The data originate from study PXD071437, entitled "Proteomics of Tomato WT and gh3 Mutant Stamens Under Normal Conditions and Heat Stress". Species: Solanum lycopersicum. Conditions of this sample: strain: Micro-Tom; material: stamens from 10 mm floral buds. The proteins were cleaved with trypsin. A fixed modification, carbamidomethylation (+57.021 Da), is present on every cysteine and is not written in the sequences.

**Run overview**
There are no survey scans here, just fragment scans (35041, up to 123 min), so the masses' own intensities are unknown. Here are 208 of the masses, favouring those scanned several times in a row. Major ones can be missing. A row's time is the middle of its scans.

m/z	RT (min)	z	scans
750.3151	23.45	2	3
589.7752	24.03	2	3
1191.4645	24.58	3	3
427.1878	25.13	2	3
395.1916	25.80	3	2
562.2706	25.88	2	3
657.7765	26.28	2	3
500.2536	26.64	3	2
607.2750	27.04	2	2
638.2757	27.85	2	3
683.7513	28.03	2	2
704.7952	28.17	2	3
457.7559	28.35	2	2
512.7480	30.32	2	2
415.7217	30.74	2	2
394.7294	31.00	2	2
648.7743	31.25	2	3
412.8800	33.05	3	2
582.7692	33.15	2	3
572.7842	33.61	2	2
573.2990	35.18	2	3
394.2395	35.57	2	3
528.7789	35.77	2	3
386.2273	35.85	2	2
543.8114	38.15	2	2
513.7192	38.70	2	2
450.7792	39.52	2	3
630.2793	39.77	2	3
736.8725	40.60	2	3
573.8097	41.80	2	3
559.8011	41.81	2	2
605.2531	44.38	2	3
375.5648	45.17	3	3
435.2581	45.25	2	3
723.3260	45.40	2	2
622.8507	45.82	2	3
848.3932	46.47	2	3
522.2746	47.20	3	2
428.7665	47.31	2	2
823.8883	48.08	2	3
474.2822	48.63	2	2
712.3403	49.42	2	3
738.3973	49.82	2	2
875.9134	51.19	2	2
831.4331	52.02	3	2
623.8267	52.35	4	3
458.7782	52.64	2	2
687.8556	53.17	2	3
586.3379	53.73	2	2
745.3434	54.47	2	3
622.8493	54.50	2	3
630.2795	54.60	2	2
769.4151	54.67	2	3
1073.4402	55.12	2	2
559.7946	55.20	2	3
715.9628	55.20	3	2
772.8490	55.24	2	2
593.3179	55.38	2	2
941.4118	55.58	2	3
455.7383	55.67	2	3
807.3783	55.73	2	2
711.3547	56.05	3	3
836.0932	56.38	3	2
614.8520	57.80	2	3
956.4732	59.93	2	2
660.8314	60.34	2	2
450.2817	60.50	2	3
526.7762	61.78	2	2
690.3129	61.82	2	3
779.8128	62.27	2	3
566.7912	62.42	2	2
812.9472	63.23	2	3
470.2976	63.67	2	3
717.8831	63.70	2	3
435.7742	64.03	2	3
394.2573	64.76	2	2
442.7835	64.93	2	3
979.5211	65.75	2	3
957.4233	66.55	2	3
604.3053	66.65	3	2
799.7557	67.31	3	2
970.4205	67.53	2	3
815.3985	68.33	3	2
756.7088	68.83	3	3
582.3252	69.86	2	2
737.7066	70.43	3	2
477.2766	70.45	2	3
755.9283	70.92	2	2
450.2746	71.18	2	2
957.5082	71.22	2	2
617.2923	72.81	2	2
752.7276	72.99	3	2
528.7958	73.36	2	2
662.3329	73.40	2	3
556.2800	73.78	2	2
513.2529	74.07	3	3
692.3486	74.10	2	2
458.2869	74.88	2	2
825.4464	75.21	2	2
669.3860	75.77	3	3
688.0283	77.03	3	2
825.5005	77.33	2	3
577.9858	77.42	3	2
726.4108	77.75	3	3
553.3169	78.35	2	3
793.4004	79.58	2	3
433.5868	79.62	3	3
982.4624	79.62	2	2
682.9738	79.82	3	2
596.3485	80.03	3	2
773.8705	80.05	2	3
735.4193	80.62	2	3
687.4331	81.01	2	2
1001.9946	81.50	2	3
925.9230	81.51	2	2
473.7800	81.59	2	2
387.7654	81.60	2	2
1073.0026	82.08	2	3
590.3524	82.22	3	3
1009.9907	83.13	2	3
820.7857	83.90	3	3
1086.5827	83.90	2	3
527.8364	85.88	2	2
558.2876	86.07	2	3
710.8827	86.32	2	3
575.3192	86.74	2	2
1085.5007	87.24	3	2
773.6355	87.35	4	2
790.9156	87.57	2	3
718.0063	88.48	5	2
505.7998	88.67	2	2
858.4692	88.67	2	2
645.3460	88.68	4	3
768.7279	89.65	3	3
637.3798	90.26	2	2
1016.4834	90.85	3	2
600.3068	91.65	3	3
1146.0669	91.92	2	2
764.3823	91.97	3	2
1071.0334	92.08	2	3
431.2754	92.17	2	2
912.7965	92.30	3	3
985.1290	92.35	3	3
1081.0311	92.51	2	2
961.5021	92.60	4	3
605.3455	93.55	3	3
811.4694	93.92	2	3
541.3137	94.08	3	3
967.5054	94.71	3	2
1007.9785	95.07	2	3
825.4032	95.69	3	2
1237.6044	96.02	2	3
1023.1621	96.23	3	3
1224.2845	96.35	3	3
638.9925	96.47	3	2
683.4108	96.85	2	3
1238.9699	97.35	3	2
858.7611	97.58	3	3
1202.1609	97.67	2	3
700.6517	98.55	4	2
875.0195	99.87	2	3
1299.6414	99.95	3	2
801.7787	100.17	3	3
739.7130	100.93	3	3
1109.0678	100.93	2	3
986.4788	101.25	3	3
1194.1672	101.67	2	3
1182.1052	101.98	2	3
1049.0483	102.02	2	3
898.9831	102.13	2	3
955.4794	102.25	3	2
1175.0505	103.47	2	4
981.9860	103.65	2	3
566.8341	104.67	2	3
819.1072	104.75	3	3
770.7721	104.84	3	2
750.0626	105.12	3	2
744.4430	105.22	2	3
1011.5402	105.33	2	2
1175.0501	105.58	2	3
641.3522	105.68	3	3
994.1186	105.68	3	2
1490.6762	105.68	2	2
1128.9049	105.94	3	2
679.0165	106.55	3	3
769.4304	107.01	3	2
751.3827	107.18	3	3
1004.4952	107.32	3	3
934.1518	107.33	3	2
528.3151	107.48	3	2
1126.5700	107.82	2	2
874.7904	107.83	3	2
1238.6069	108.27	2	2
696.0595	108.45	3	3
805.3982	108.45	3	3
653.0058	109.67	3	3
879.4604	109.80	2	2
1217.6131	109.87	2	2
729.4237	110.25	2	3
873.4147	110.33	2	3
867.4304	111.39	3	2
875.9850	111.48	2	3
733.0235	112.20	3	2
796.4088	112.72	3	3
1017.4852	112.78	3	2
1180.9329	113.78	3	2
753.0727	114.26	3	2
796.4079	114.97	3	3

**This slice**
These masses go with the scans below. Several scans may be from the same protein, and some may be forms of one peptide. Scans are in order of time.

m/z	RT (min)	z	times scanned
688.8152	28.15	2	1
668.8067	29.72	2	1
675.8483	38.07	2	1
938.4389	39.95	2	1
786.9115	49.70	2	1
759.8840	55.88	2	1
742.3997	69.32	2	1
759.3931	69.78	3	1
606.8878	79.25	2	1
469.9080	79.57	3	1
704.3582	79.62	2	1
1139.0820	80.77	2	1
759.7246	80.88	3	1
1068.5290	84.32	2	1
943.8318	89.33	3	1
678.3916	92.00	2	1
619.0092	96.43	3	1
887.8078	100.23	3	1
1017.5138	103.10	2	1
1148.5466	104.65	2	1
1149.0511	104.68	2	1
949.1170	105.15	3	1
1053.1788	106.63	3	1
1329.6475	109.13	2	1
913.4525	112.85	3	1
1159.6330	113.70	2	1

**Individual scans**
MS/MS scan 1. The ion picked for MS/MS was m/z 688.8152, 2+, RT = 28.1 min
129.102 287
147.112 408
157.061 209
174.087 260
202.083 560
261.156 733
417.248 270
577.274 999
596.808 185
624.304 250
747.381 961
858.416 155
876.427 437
Putative peptide: NSGNQEGICGVNK
Confidence: secure
From: Cysteine protease (A0A3Q7GBL5)
Peak annotations: 577.27 is y5, 747.38 is y7, 261.16 is y2, 202.08 is b2, 876.43 is y8, 147.11 is y1, 129.10 is y1-H2O, 417.25 is y4, 174.09 is a2, 858.42 is y8-H2O

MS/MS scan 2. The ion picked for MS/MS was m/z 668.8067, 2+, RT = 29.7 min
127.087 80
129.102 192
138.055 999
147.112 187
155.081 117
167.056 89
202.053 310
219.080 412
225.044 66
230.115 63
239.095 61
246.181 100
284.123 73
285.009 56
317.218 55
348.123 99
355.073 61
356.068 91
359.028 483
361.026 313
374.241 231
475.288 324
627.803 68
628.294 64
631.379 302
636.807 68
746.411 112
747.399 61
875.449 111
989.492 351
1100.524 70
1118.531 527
Putative peptide: AM[Oxidation]ENEDGVTGAVK
Confidence: secure
From: sterol 3beta-glucosyltransferase (LOC101258756, A0A3Q7HJ64)
Peak annotations: 1118.53 is y11, 219.08 is b2, 989.49 is y10, 475.29 is y5, 631.38 is y7, 374.24 is y4, 129.10 is y1-H2O, 147.11 is y1, 155.08 is b2-CH4SO, 746.41 is y8, 875.45 is y9, 246.18 is y2, 348.12 is b3, 284.12 is b3-CH4SO, 1100.52 is y11-H2O, 636.81 is prec-CH4SO 2+, 230.12 is int. TGA, 317.22 is y3

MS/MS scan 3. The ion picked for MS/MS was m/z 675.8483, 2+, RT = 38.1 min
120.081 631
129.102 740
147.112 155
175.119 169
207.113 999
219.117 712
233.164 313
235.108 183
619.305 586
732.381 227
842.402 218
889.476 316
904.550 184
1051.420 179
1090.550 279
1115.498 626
Putative peptide: IFDDKISEQQK
Confidence: probable
From: sterol 3beta-glucosyltransferase (LOC101258756, A0A3Q7HJ64)
Peak annotations: 129.10 is y1-H2O, 120.08 is imm(F), 619.31 is b5, 233.16 is a2, 1090.55 is y9, 732.38 is b6, 147.11 is y1

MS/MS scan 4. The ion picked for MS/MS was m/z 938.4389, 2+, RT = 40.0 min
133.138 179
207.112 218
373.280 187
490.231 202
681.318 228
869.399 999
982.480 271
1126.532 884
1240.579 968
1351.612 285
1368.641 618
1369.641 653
Putative peptide: SFSSVQNGSISTSTSSGSR
Confidence: probable
From: t-SNARE coiled-coil homology domain-containing protein (LOC101250531, A0A3Q7HPJ5)
Peak annotations: 869.40 is y9, 1240.58 is y13, 1126.53 is y12, 1369.64 is y14 iso1, 1368.64 is y14, 1351.61 is y14-NH3, 982.48 is y10, 681.32 is y7, 207.11 is a2, 490.23 is b5-H2O

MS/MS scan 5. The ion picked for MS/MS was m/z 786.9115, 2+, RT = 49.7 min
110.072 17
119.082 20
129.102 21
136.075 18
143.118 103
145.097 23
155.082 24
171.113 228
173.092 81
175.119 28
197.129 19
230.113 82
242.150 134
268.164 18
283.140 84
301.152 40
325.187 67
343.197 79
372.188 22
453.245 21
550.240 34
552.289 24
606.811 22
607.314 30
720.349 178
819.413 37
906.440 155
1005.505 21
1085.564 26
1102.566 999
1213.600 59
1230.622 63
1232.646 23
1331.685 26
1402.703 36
Putative peptide: AVATQPVSVGICGSAR
Confidence: secure
From: Cysteine protease (A0A3Q7GBL5)
Peak annotations: 1102.57 is y11, 171.11 is b2, 720.35 is y7, 906.44 is y9, 242.15 is b3, 143.12 is a2, 283.14 is int. ATQ-H2O, 230.11 is int. TQ, 173.09 is int. AT, 343.20 is b4, 325.19 is b4-H2O, 1230.62 is y12, 1213.60 is y12-NH3, 301.15 is int. ATQ, 819.41 is y8, 1402.70 is y14, 550.24 is y5, 607.31 is y12-H2O 2+ iso1, 175.12 is y1, 1331.69 is y13, 155.08 is int. AT-H2O, 145.10 is int. AT-CO, 606.81 is y12-H2O 2+, 1005.51 is y10, 453.25 is b5-H2O, 197.13 is int. PV

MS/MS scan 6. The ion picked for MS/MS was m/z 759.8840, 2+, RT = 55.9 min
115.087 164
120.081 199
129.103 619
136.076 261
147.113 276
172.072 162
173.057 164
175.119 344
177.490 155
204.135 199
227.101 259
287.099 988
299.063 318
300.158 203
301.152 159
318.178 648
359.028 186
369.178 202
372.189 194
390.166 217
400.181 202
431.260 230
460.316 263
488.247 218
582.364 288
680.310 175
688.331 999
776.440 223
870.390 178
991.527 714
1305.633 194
Putative peptide: DGNLQSQTMLLNGK
Confidence: secure
From: Heparanase-like protein 3 (A0A3Q7H7G9)
Peak annotations: 287.10 is b3, 991.53 is y9, 318.18 is y3, 129.10 is y1-H2O, 147.11 is y1, 431.26 is y4, 776.44 is y7, 400.18 is b4, 204.14 is y2, 372.19 is a4, 173.06 is b2, 301.15 is y3-NH3

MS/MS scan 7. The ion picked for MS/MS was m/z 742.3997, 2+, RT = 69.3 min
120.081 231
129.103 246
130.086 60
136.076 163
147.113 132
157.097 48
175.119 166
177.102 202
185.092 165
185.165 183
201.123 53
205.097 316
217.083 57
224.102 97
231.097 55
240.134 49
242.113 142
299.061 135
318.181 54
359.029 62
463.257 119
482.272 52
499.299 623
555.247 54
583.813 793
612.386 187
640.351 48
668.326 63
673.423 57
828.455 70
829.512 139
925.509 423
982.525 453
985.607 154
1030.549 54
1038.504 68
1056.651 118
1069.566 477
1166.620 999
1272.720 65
Putative peptide: GFLPSGPSEIPVQR
Confidence: secure
From: sterol 3beta-glucosyltransferase (LOC101258756, A0A3Q7HJ64)
Peak annotations: 1166.62 is y11, 583.81 is y11 2+, 499.30 is y4, 1069.57 is y10, 982.53 is y9, 925.51 is y8, 205.10 is b2, 120.08 is imm(F), 177.10 is a2, 612.39 is y5, 175.12 is y1, 185.09 is int. PS, 242.11 is int. PSG, 463.26 is y8 2+, 224.10 is int. PSG-H2O, 828.46 is y7, 217.08 is int. SE, 318.18 is b3, 482.27 is y4-NH3, 640.35 is y12 2+, 157.10 is int. PS-CO

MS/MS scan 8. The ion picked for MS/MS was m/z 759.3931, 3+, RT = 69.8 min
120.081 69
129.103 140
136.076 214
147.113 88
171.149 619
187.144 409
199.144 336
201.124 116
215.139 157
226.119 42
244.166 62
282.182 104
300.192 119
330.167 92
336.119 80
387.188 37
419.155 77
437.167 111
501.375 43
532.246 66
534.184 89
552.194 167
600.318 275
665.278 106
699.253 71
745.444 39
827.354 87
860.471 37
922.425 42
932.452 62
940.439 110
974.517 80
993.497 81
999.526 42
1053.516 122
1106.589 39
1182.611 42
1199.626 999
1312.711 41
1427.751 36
Putative peptide: VVTIDGYTDIPQNDEDKLLK
Confidence: secure
From: Cysteine protease (A0A3Q7GBL5)
Peak annotations: 1199.63 is y10, 171.15 is a2, 187.14 is y3 2+, 199.14 is b2, 600.32 is y10 2+, 136.08 is imm(Y), 215.14 is int. TI, 129.10 is y1-H2O, 300.19 is b3, 201.12 is int. VT, 437.17 is int. DGYT, 282.18 is b3-H2O, 330.17 is int. TID, 147.11 is y1, 974.52 is y8, 336.12 is int. DGY, 932.45 is y16 2+, 501.38 is y4, 226.12 is int. PQ, 1182.61 is y10-NH3, 1312.71 is y11, 745.44 is y6, 387.19 is int. TIDG, 860.47 is y7

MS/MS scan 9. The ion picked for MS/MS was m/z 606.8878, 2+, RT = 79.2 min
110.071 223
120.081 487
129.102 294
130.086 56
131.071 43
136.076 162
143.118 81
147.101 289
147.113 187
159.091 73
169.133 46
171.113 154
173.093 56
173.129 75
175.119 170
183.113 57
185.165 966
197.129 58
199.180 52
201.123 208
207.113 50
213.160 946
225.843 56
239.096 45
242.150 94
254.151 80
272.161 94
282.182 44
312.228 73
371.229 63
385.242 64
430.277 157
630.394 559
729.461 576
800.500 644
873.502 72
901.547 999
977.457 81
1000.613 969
Putative peptide: LVVTAVSLAIAR
Confidence: secure
From: Proteasome subunit beta (LOC101256394, A0A3Q7H5A6)
Peak annotations: 901.55 is y9, 1000.61 is y10, 185.17 is a2, 213.16 is b2, 800.50 is y8, 729.46 is y7, 630.39 is y6, 201.12 is int. VT, 175.12 is y1, 430.28 is y4, 171.11 is int. AV, 272.16 is int. VTA, 143.12 is int. AV-CO, 254.15 is int. VTA-H2O, 173.13 is int. VT-CO, 312.23 is b3, 385.24 is int. SLAI, 371.23 is int. VVTA, 183.11 is int. VT-H2O, 173.09 is int. TA

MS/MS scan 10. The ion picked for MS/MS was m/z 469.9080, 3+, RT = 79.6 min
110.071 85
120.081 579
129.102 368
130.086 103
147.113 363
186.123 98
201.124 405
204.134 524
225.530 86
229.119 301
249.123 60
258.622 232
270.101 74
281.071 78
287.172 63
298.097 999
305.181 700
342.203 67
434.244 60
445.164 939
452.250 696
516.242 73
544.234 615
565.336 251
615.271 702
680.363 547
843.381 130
Putative peptide: CHFVAIDIFTGK
Confidence: secure
From: Eukaryotic translation initiation factor 5A-3 (Q9AXQ4)
Peak annotations: 298.10 is b2, 445.16 is b3, 615.27 is b5, 305.18 is y3, 452.25 is y4, 544.23 is b4, 120.08 is imm(F), 680.36 is y6, 204.13 is y2, 201.12 is int. ID-CO, 129.10 is y1-H2O, 147.11 is y1, 229.12 is int. ID, 565.34 is y5, 843.38 is b7, 130.09 is y1-NH3, 186.12 is y2-H2O, 110.07 is imm(H), 270.10 is a2, 516.24 is a4, 342.20 is int. IDI, 287.17 is y3-H2O, 434.24 is y4-H2O, 249.12 is int. FT

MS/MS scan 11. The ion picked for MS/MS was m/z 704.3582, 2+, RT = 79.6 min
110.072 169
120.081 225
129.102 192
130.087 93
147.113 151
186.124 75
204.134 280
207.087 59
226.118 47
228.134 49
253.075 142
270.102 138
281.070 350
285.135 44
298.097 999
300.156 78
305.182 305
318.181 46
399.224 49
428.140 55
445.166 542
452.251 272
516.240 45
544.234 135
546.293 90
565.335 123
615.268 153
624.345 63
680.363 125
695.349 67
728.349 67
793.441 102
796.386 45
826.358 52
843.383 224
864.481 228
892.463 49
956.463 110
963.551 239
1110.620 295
Same neutral mass as scan 10, in a different charge state and at about the same time. Recurring here: scan 10's b5, b7, y1, y2, y3, y4, y5 and y6.
Putative peptide: CHFVAIDIFTGK
Confidence: secure
From: Eukaryotic translation initiation factor 5A-3 (Q9AXQ4)
Peak annotations: 298.10 is b2, 445.17 is b3, 305.18 is y3, 1110.62 is y10, 204.13 is y2, 452.25 is y4, 963.55 is y9, 864.48 is y8, 120.08 is imm(F), 843.38 is b7, 129.10 is y1-H2O, 110.07 is imm(H), 615.27 is b5, 147.11 is y1, 270.10 is a2, 544.23 is b4, 680.36 is y6, 565.34 is y5, 956.46 is b8, 793.44 is y7, 130.09 is y1-NH3, 300.16 is int. AID, 186.12 is y2-H2O, 728.35 is b6, 695.35 is prec-H2O 2+, 624.35 is y11 2+, 399.22 is int. VAID, 318.18 is int. FVA, 516.24 is a4, 285.14 is int. HF

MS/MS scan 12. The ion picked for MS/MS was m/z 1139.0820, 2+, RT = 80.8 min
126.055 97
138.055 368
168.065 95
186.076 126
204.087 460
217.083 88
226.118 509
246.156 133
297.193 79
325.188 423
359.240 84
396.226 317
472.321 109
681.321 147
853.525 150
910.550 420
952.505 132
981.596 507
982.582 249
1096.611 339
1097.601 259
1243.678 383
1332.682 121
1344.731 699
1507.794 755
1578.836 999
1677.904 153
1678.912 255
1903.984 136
Putative peptide: SEGTPQVAYTFDAGPNAVLIAR
Confidence: secure
From: Mvd1 C-terminal domain-containing protein (A0A3Q7FYQ5)
Peak annotations: 1578.84 is y15, 1507.79 is y14, 1344.73 is y13, 226.12 is int. PQ, 981.60 is y10, 325.19 is int. PQV, 910.55 is y9, 1243.68 is y12, 1096.61 is y11, 396.23 is int. PQVA, 1678.91 is y16 iso1, 1677.90 is y16, 853.53 is y8, 681.32 is b7-H2O, 246.16 is y2, 472.32 is y4, 217.08 is b2, 359.24 is y3

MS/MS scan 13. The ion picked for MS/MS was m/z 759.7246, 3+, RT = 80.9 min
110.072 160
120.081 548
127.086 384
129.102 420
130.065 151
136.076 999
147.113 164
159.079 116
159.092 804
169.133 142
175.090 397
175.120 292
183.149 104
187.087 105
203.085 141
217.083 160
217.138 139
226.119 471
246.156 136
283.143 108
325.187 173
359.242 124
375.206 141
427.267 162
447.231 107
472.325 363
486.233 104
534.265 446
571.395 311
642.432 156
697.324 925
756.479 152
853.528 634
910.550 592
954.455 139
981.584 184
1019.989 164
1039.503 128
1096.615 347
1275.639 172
The same neutral mass as scan 12, at another charge and at about the same time. The peaks in common include that scan's b2, y2, y3, y4, y8, y9, y10 and y11.
Putative peptide: SEGTPQVAYTFDAGPNAVLIAR
Confidence: secure
From: Mvd1 C-terminal domain-containing protein (A0A3Q7FYQ5)
Peak annotations: 136.08 is imm(Y), 853.53 is y8, 910.55 is y9, 120.08 is imm(F), 226.12 is int. PQ, 472.33 is y4, 1096.62 is y11, 571.40 is y5, 175.12 is y1, 981.58 is y10, 325.19 is int. PQV, 427.27 is y8 2+, 217.08 is b2, 642.43 is y6, 756.48 is y7, 246.16 is y2, 359.24 is y3, 159.08 is int. GT, 283.14 is int. PNA

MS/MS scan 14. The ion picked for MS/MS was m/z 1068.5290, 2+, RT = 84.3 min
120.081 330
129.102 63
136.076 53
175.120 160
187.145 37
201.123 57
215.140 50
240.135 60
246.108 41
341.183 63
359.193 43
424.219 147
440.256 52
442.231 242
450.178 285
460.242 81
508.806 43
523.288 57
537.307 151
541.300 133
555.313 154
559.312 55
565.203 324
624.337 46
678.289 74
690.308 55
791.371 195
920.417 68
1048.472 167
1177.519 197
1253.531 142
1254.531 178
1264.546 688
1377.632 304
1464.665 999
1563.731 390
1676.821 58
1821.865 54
Putative peptide: ITTGSLVSLSEQELIDCDR
Confidence: secure
From: Cysteine protease (A0A3Q7GBL5)
Peak annotations: 1464.67 is y12, 1264.55 is y10, 1563.73 is y13, 565.20 is y4, 1377.63 is y11, 450.18 is y3, 442.23 is b5-H2O, 1177.52 is y9, 791.37 is y6, 1048.47 is y8, 175.12 is y1, 555.31 is b6-H2O, 460.24 is b5, 678.29 is y5, 920.42 is y7, 1676.82 is y14, 201.12 is int. SL, 215.14 is b2, 359.19 is int. TGSL, 246.11 is int. TGS, 187.15 is a2

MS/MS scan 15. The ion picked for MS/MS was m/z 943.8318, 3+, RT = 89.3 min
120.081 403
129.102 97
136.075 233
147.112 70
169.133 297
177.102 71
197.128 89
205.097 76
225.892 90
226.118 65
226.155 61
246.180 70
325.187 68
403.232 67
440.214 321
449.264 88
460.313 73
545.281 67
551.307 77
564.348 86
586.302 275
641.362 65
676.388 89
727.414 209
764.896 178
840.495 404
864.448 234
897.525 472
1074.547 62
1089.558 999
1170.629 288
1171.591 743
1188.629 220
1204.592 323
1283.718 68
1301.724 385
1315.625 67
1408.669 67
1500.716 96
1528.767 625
Putative peptide: AGPKPIYIGFGSLPVQDPQGMTDTIVK
Confidence: secure
From: sterol 3beta-glucosyltransferase (LOC101258756, A0A3Q7HJ64)
Peak annotations: 1089.56 is y10, 1528.77 is y14, 897.53 is b9, 840.50 is b8, 120.08 is imm(F), 1301.72 is b13, 1204.59 is y11, 440.21 is int. PVQD, 169.13 is int. PV-CO, 1170.63 is b12-H2O, 586.30 is b12-NH3 2+, 864.45 is y8, 136.08 is imm(Y), 1188.63 is b12, 727.41 is b7, 764.90 is y14 2+, 129.10 is y1-H2O, 676.39 is y6, 197.13 is int. PV, 449.26 is b9 2+, 564.35 is b6, 551.31 is b11 2+, 205.10 is int. GF, 460.31 is y4, 177.10 is int. GF-CO, 246.18 is y2, 147.11 is y1, 325.19 is int. PVQ, 1283.72 is b13-H2O, 545.28 is y10 2+, 1315.63 is y12-NH3, 226.12 is b3, 226.16 is int. PK

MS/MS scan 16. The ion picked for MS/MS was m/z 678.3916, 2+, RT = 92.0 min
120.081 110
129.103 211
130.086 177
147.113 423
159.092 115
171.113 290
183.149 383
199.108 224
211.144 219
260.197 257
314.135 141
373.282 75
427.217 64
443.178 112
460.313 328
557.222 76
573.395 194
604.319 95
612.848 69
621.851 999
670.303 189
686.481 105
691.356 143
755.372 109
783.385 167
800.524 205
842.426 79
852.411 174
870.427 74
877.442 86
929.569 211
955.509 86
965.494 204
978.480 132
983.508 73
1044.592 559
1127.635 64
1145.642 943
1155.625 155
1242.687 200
Putative peptide: LPTDENLLSLIK
Confidence: secure
From: Eukaryotic translation initiation factor 5A-3 (Q9AXQ4)
Peak annotations: 621.85 is y11 2+, 1145.64 is y10, 1044.59 is y9, 147.11 is y1, 183.15 is a2, 460.31 is y4, 171.11 is int. PT-CO, 260.20 is y2, 199.11 is int. PT, 211.14 is b2, 929.57 is y8, 129.10 is y1-H2O, 800.52 is y7, 965.49 is b9-H2O, 1242.69 is y11, 573.40 is y5, 670.30 is b6, 130.09 is y1-NH3, 783.39 is b7, 314.14 is int. PTD, 443.18 is int. PTDE, 686.48 is y6, 955.51 is a9, 557.22 is int. PTDEN, 373.28 is y3, 983.51 is b9, 612.85 is y11-H2O 2+, 427.22 is b4, 1127.64 is y10-H2O

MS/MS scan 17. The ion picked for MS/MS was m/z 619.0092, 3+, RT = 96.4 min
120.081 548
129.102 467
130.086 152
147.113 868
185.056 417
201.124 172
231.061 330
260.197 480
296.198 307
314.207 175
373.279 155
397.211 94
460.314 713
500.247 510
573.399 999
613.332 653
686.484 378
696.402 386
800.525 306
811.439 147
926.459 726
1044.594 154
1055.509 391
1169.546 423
Against scan 16, the neutral mass is about 499.24 Da heavier. Shared peaks include that scan's y1, y2, y3, y4, y5, y6, y7 and y9. Shifted by that mass: scan 16's b4 to 926.46 (b8 here), b6 to 1169.55 (b10 here).
Putative peptide: DDLRLPTDENLLSLIK
Confidence: secure
From: Eukaryotic translation initiation factor 5A-3 (Q9AXQ4)
Peak annotations: 573.40 is y5, 147.11 is y1, 926.46 is b8, 460.31 is y4, 613.33 is b5, 500.25 is b4, 260.20 is y2, 129.10 is y1-H2O, 1169.55 is b10, 1055.51 is b9, 686.48 is y6, 231.06 is b2, 296.20 is int. LLS-H2O, 800.53 is y7, 314.21 is int. LLS, 201.12 is int. LS, 373.28 is y3, 1044.59 is y9, 130.09 is y1-NH3, 811.44 is b7, 397.21 is b7-H2O 2+

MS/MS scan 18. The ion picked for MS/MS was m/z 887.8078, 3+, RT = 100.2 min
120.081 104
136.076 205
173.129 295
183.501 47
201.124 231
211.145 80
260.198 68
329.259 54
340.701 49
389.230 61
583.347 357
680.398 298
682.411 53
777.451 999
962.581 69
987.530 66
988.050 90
Putative peptide: SLMEDIGIQDIKDIEALPPPPEIK
Confidence: uncertain
From: Mvd1 C-terminal domain-containing protein (A0A3Q7FYQ5), if the peptide is right
Peak annotations: 777.45 is y7, 583.35 is y5, 680.40 is y6, 173.13 is a2, 201.12 is b2, 211.15 is int. LP, 260.20 is y2, 389.23 is y7 2+, 340.70 is y6 2+

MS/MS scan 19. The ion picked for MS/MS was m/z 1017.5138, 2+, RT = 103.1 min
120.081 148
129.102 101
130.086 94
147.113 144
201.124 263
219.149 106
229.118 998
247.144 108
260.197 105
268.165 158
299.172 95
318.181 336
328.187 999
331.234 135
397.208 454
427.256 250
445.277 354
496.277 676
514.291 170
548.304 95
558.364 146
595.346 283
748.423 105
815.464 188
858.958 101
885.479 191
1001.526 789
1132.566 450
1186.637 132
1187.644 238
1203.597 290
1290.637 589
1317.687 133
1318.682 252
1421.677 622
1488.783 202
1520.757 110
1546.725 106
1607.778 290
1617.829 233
Putative peptide: DLVVSVMSAMGEEQINALK
Confidence: secure
From: Eukaryotic translation initiation factor 5A-3 (Q9AXQ4)
Peak annotations: 328.19 is b3, 229.12 is b2, 1001.53 is y9, 496.28 is b5-H2O, 1421.68 is y13, 1290.64 is y12, 1132.57 is y10, 445.28 is y4, 1203.60 is y11, 1607.78 is y15, 595.35 is b6-H2O, 201.12 is a2, 427.26 is b4, 815.46 is y7, 514.29 is b5, 558.36 is y5, 147.11 is y1, 331.23 is y3, 1520.76 is y14, 260.20 is y2, 129.10 is y1-H2O, 299.17 is int. INA, 130.09 is y1-NH3
Probable second peptide in the scan: FGIVEGLMTTVHSITATQK, 2+, precursor 1017.04. Ions: 318.18 is b3, 548.30 is y5, 748.42 is y7, 885.48 is y8, 1186.64 is y11, 1317.69 is y12

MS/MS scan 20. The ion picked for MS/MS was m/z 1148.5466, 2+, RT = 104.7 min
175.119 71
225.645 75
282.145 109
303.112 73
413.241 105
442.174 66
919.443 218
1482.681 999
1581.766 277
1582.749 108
Putative peptide: AACPTTIVPFFGDQPFWGER
Confidence: probable
From: sterol 3beta-glucosyltransferase (LOC101258756, A0A3Q7HJ64)
Peak annotations: 1482.68 is y12, 1581.77 is y13, 919.44 is y7, 413.24 is int. PTTI, 303.11 is b3, 175.12 is y1

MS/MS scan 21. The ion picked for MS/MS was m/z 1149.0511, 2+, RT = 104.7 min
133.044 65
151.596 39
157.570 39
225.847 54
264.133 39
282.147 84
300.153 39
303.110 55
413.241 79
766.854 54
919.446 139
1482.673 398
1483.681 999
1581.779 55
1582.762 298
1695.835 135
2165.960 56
Putative peptide: AACPTTIVPFFGDQPFWGER selected as M+1
Confidence: uncertain
From: sterol 3beta-glucosyltransferase (LOC101258756, A0A3Q7HJ64), if the peptide is right
Peak annotations: 1483.68 is y12 iso1, 1482.67 is y12, 919.45 is y7, 282.15 is int. PTT-H2O, 413.24 is int. PTTI, 133.04 is imm(C(cam)), 303.11 is b3, 1581.78 is y13, 300.15 is int. PTT

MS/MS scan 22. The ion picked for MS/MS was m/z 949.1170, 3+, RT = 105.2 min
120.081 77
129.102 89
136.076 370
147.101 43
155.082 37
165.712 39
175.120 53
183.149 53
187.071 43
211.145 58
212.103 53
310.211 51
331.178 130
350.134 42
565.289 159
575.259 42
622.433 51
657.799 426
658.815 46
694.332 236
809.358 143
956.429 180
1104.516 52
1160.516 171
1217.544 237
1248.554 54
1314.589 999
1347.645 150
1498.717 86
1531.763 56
Putative peptide: DAYENSETKPLVLAPGGFFDEGWFR
Confidence: secure
From: Heparanase-like protein 3 (A0A3Q7H7G9)
Peak annotations: 1314.59 is y11, 657.80 is y11 2+, 136.08 is imm(Y), 1217.54 is y10, 694.33 is y5, 956.43 is y7, 1160.52 is y9, 565.29 is y4, 1347.65 is b12, 809.36 is y6, 1498.72 is y13, 120.08 is imm(F), 211.15 is int. PL, 1531.76 is b14, 212.10 is int. PGG, 183.15 is int. PL-CO, 175.12 is y1, 310.21 is int. PLV, 187.07 is b2, 350.13 is b3, 155.08 is int. PG

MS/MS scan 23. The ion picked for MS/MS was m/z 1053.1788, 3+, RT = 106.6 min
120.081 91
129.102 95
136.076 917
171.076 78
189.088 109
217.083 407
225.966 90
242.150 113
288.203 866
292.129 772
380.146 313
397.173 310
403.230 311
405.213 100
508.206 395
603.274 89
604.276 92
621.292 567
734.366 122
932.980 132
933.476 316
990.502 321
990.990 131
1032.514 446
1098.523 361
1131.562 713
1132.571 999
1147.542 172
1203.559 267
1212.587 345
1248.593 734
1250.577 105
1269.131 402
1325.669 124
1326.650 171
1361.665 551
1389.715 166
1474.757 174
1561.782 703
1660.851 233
Putative peptide: TDYQLIDISEDGFVSLLTDNGNTKDDLR
Confidence: secure
From: Eukaryotic translation initiation factor 5A-3 (Q9AXQ4)
Peak annotations: 136.08 is imm(Y), 288.20 is y2, 292.13 is int. YQ, 1248.59 is y11, 1561.78 is y14, 621.29 is b5, 1361.67 is y12, 1032.51 is y9, 217.08 is b2, 1269.13 is y23 2+, 508.21 is b4, 1098.52 is y20 2+, 1212.59 is y22 2+, 990.50 is y18 2+, 380.15 is b3, 403.23 is y3, 1203.56 is y22-H2O 2+, 1660.85 is y15, 1474.76 is y13, 1147.54 is y10, 1389.72 is y25 2+, 932.98 is y17 2+, 1325.67 is y24 2+, 734.37 is b6, 242.15 is int. QL, 189.09 is a2, 405.21 is int. YQL, 120.08 is imm(F), 603.27 is b5-H2O

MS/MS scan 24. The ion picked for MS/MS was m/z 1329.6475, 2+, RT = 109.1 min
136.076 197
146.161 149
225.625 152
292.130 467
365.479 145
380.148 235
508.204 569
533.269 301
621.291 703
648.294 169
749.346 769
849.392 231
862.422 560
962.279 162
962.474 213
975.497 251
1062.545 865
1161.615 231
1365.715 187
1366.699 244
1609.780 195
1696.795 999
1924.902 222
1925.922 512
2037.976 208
Relative to scan 23, the neutral mass is about 499.23 Da lighter. Shared peaks include scan 23's b3, b4 and b5. Shifted by that mass: that scan's y9 to 533.27 (y5 here), y10 to 648.29 (y6 here), y11 to 749.35 (y7 here), y12 to 862.42 (y8 here), y14 to 1062.55 (y10 here).
Putative peptide: TDYQLIDISEDGFVSLLTDNGNTK
Confidence: secure
From: Eukaryotic translation initiation factor 5A-3 (Q9AXQ4)
Peak annotations: 1696.80 is y16, 1062.55 is y10, 749.35 is y7, 621.29 is b5, 508.20 is b4, 862.42 is y8, 292.13 is int. YQ, 533.27 is y5, 975.50 is y9, 380.15 is b3, 1161.62 is y11, 849.39 is b7, 1924.90 is y18, 962.47 is b8, 2037.98 is y19, 136.08 is imm(Y), 1609.78 is y15, 1365.72 is y13, 648.29 is y6

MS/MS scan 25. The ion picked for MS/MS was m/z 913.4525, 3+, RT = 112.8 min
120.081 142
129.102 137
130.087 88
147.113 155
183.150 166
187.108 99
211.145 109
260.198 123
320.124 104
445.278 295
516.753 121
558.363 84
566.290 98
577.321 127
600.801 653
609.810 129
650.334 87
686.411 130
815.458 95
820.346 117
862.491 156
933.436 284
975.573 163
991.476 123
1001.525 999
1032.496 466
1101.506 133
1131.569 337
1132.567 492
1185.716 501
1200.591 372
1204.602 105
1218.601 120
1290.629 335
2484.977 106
Relative to scan 19, this peptide measures about 704.32 Da heavier. The peaks in common include that scan's y1, y2, y4, y5, y7, y9, y10 and y12. Shifted by that mass: that scan's b2 to 933.44 (b9 here), b3 to 1032.50 (b10 here), b4 to 1131.57 (b11 here), b5 to 1218.60 (b12 here).
Putative peptide: DGFAEGKDLVVSVMSAMGEEQINALK
Confidence: secure
From: Eukaryotic translation initiation factor 5A-3 (Q9AXQ4)
Peak annotations: 1001.53 is y9, 600.80 is b12-H2O 2+, 1132.57 is y10, 1032.50 is b10, 1200.59 is b12-H2O, 1131.57 is b11, 1290.63 is y12, 445.28 is y4, 933.44 is b9, 147.11 is y1, 120.08 is imm(F), 129.10 is y1-H2O, 686.41 is y6, 609.81 is b12 2+, 260.20 is y2, 516.75 is b10 2+, 1218.60 is b12, 820.35 is b8, 320.12 is b3, 187.11 is int. VS, 566.29 is b11 2+, 815.46 is y7, 130.09 is y1-NH3, 650.33 is b13-H2O 2+, 558.36 is y5

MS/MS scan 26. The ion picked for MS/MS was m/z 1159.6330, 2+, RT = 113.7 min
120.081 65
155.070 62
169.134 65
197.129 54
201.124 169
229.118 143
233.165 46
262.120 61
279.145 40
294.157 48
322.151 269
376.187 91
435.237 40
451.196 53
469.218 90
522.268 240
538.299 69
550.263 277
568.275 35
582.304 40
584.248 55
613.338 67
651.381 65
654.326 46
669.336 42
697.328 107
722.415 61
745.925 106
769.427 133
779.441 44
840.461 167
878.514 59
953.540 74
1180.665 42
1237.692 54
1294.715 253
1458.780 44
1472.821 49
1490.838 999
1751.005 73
Putative peptide: none found

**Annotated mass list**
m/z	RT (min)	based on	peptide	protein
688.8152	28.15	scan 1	NSGNQEGICGVNK	Cysteine protease (A0A3Q7GBL5)
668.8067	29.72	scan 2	AM[Oxidation]ENEDGVTGAVK	sterol 3beta-glucosyltransferase (A0A3Q7HJ64)
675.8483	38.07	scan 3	IFDDKISEQQK	sterol 3beta-glucosyltransferase (A0A3Q7HJ64)
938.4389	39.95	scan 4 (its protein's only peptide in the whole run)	SFSSVQNGSISTSTSSGSR	t-SNARE coiled-coil homology domain-containing protein (A0A3Q7HPJ5) (rests on one peptide)
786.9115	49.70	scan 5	AVATQPVSVGICGSAR	Cysteine protease (A0A3Q7GBL5)
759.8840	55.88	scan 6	DGNLQSQTMLLNGK	Heparanase-like protein 3 (A0A3Q7H7G9)
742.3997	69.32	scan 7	GFLPSGPSEIPVQR	sterol 3beta-glucosyltransferase (A0A3Q7HJ64)
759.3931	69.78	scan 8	VVTIDGYTDIPQNDEDKLLK	Cysteine protease (A0A3Q7GBL5)
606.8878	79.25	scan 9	LVVTAVSLAIAR	Proteasome subunit beta (A0A3Q7H5A6)
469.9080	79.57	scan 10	CHFVAIDIFTGK	Eukaryotic translation initiation factor 5A-3 (Q9AXQ4)
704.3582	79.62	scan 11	CHFVAIDIFTGK	Eukaryotic translation initiation factor 5A-3 (Q9AXQ4)
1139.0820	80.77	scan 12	SEGTPQVAYTFDAGPNAVLIAR	Mvd1 C-terminal domain-containing protein (A0A3Q7FYQ5)
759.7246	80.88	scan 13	SEGTPQVAYTFDAGPNAVLIAR	Mvd1 C-terminal domain-containing protein (A0A3Q7FYQ5)
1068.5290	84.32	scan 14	ITTGSLVSLSEQELIDCDR	Cysteine protease (A0A3Q7GBL5)
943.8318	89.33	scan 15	AGPKPIYIGFGSLPVQDPQGMTDTIVK	sterol 3beta-glucosyltransferase (A0A3Q7HJ64)
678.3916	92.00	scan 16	LPTDENLLSLIK	Eukaryotic translation initiation factor 5A-3 (Q9AXQ4)
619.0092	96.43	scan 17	DDLRLPTDENLLSLIK	Eukaryotic translation initiation factor 5A-3 (Q9AXQ4)
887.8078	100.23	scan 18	SLMEDIGIQDIKDIEALPPPPEIK (uncertain)	Mvd1 C-terminal domain-containing protein (A0A3Q7FYQ5), if the peptide is right
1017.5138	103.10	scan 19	DLVVSVMSAMGEEQINALK	Eukaryotic translation initiation factor 5A-3 (Q9AXQ4)
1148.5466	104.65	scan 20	AACPTTIVPFFGDQPFWGER	sterol 3beta-glucosyltransferase (A0A3Q7HJ64)
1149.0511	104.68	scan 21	AACPTTIVPFFGDQPFWGER selected as M+1 (uncertain)	sterol 3beta-glucosyltransferase (A0A3Q7HJ64), if the peptide is right
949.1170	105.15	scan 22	DAYENSETKPLVLAPGGFFDEGWFR	Heparanase-like protein 3 (A0A3Q7H7G9)
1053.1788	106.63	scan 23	TDYQLIDISEDGFVSLLTDNGNTKDDLR	Eukaryotic translation initiation factor 5A-3 (Q9AXQ4)
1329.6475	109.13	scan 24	TDYQLIDISEDGFVSLLTDNGNTK	Eukaryotic translation initiation factor 5A-3 (Q9AXQ4)
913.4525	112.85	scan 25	DGFAEGKDLVVSVMSAMGEEQINALK	Eukaryotic translation initiation factor 5A-3 (Q9AXQ4)
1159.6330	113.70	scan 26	unlabelled	-

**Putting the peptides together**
- Scans 1, 5, 8 and 14: 4 peptides of Cysteine protease (A0A3Q7GBL5). These scans cover residues 160-178, 226-261 and 318-330 of its 439 residues.
- Scans 2, 3, 7, 15 and 20: 5 peptides of sterol 3beta-glucosyltransferase (LOC101258756, A0A3Q7HJ64). These scans cover residues 129-139, 264-277, 446-472, 533-552 and 595-607 of its 641 residues. Scan 21 may belong here too.
- Scans 6 and 22: 2 peptides of Heparanase-like protein 3 (A0A3Q7H7G9). These scans cover residues 228-252 and 478-491 of its 536 residues.
- Scans 10, 11, 16, 17, 19, 23, 24 and 25: 7 peptides of Eukaryotic translation initiation factor 5A-3 (Q9AXQ4). These scans cover residues 58-69 and 89-154 of its 159 residues.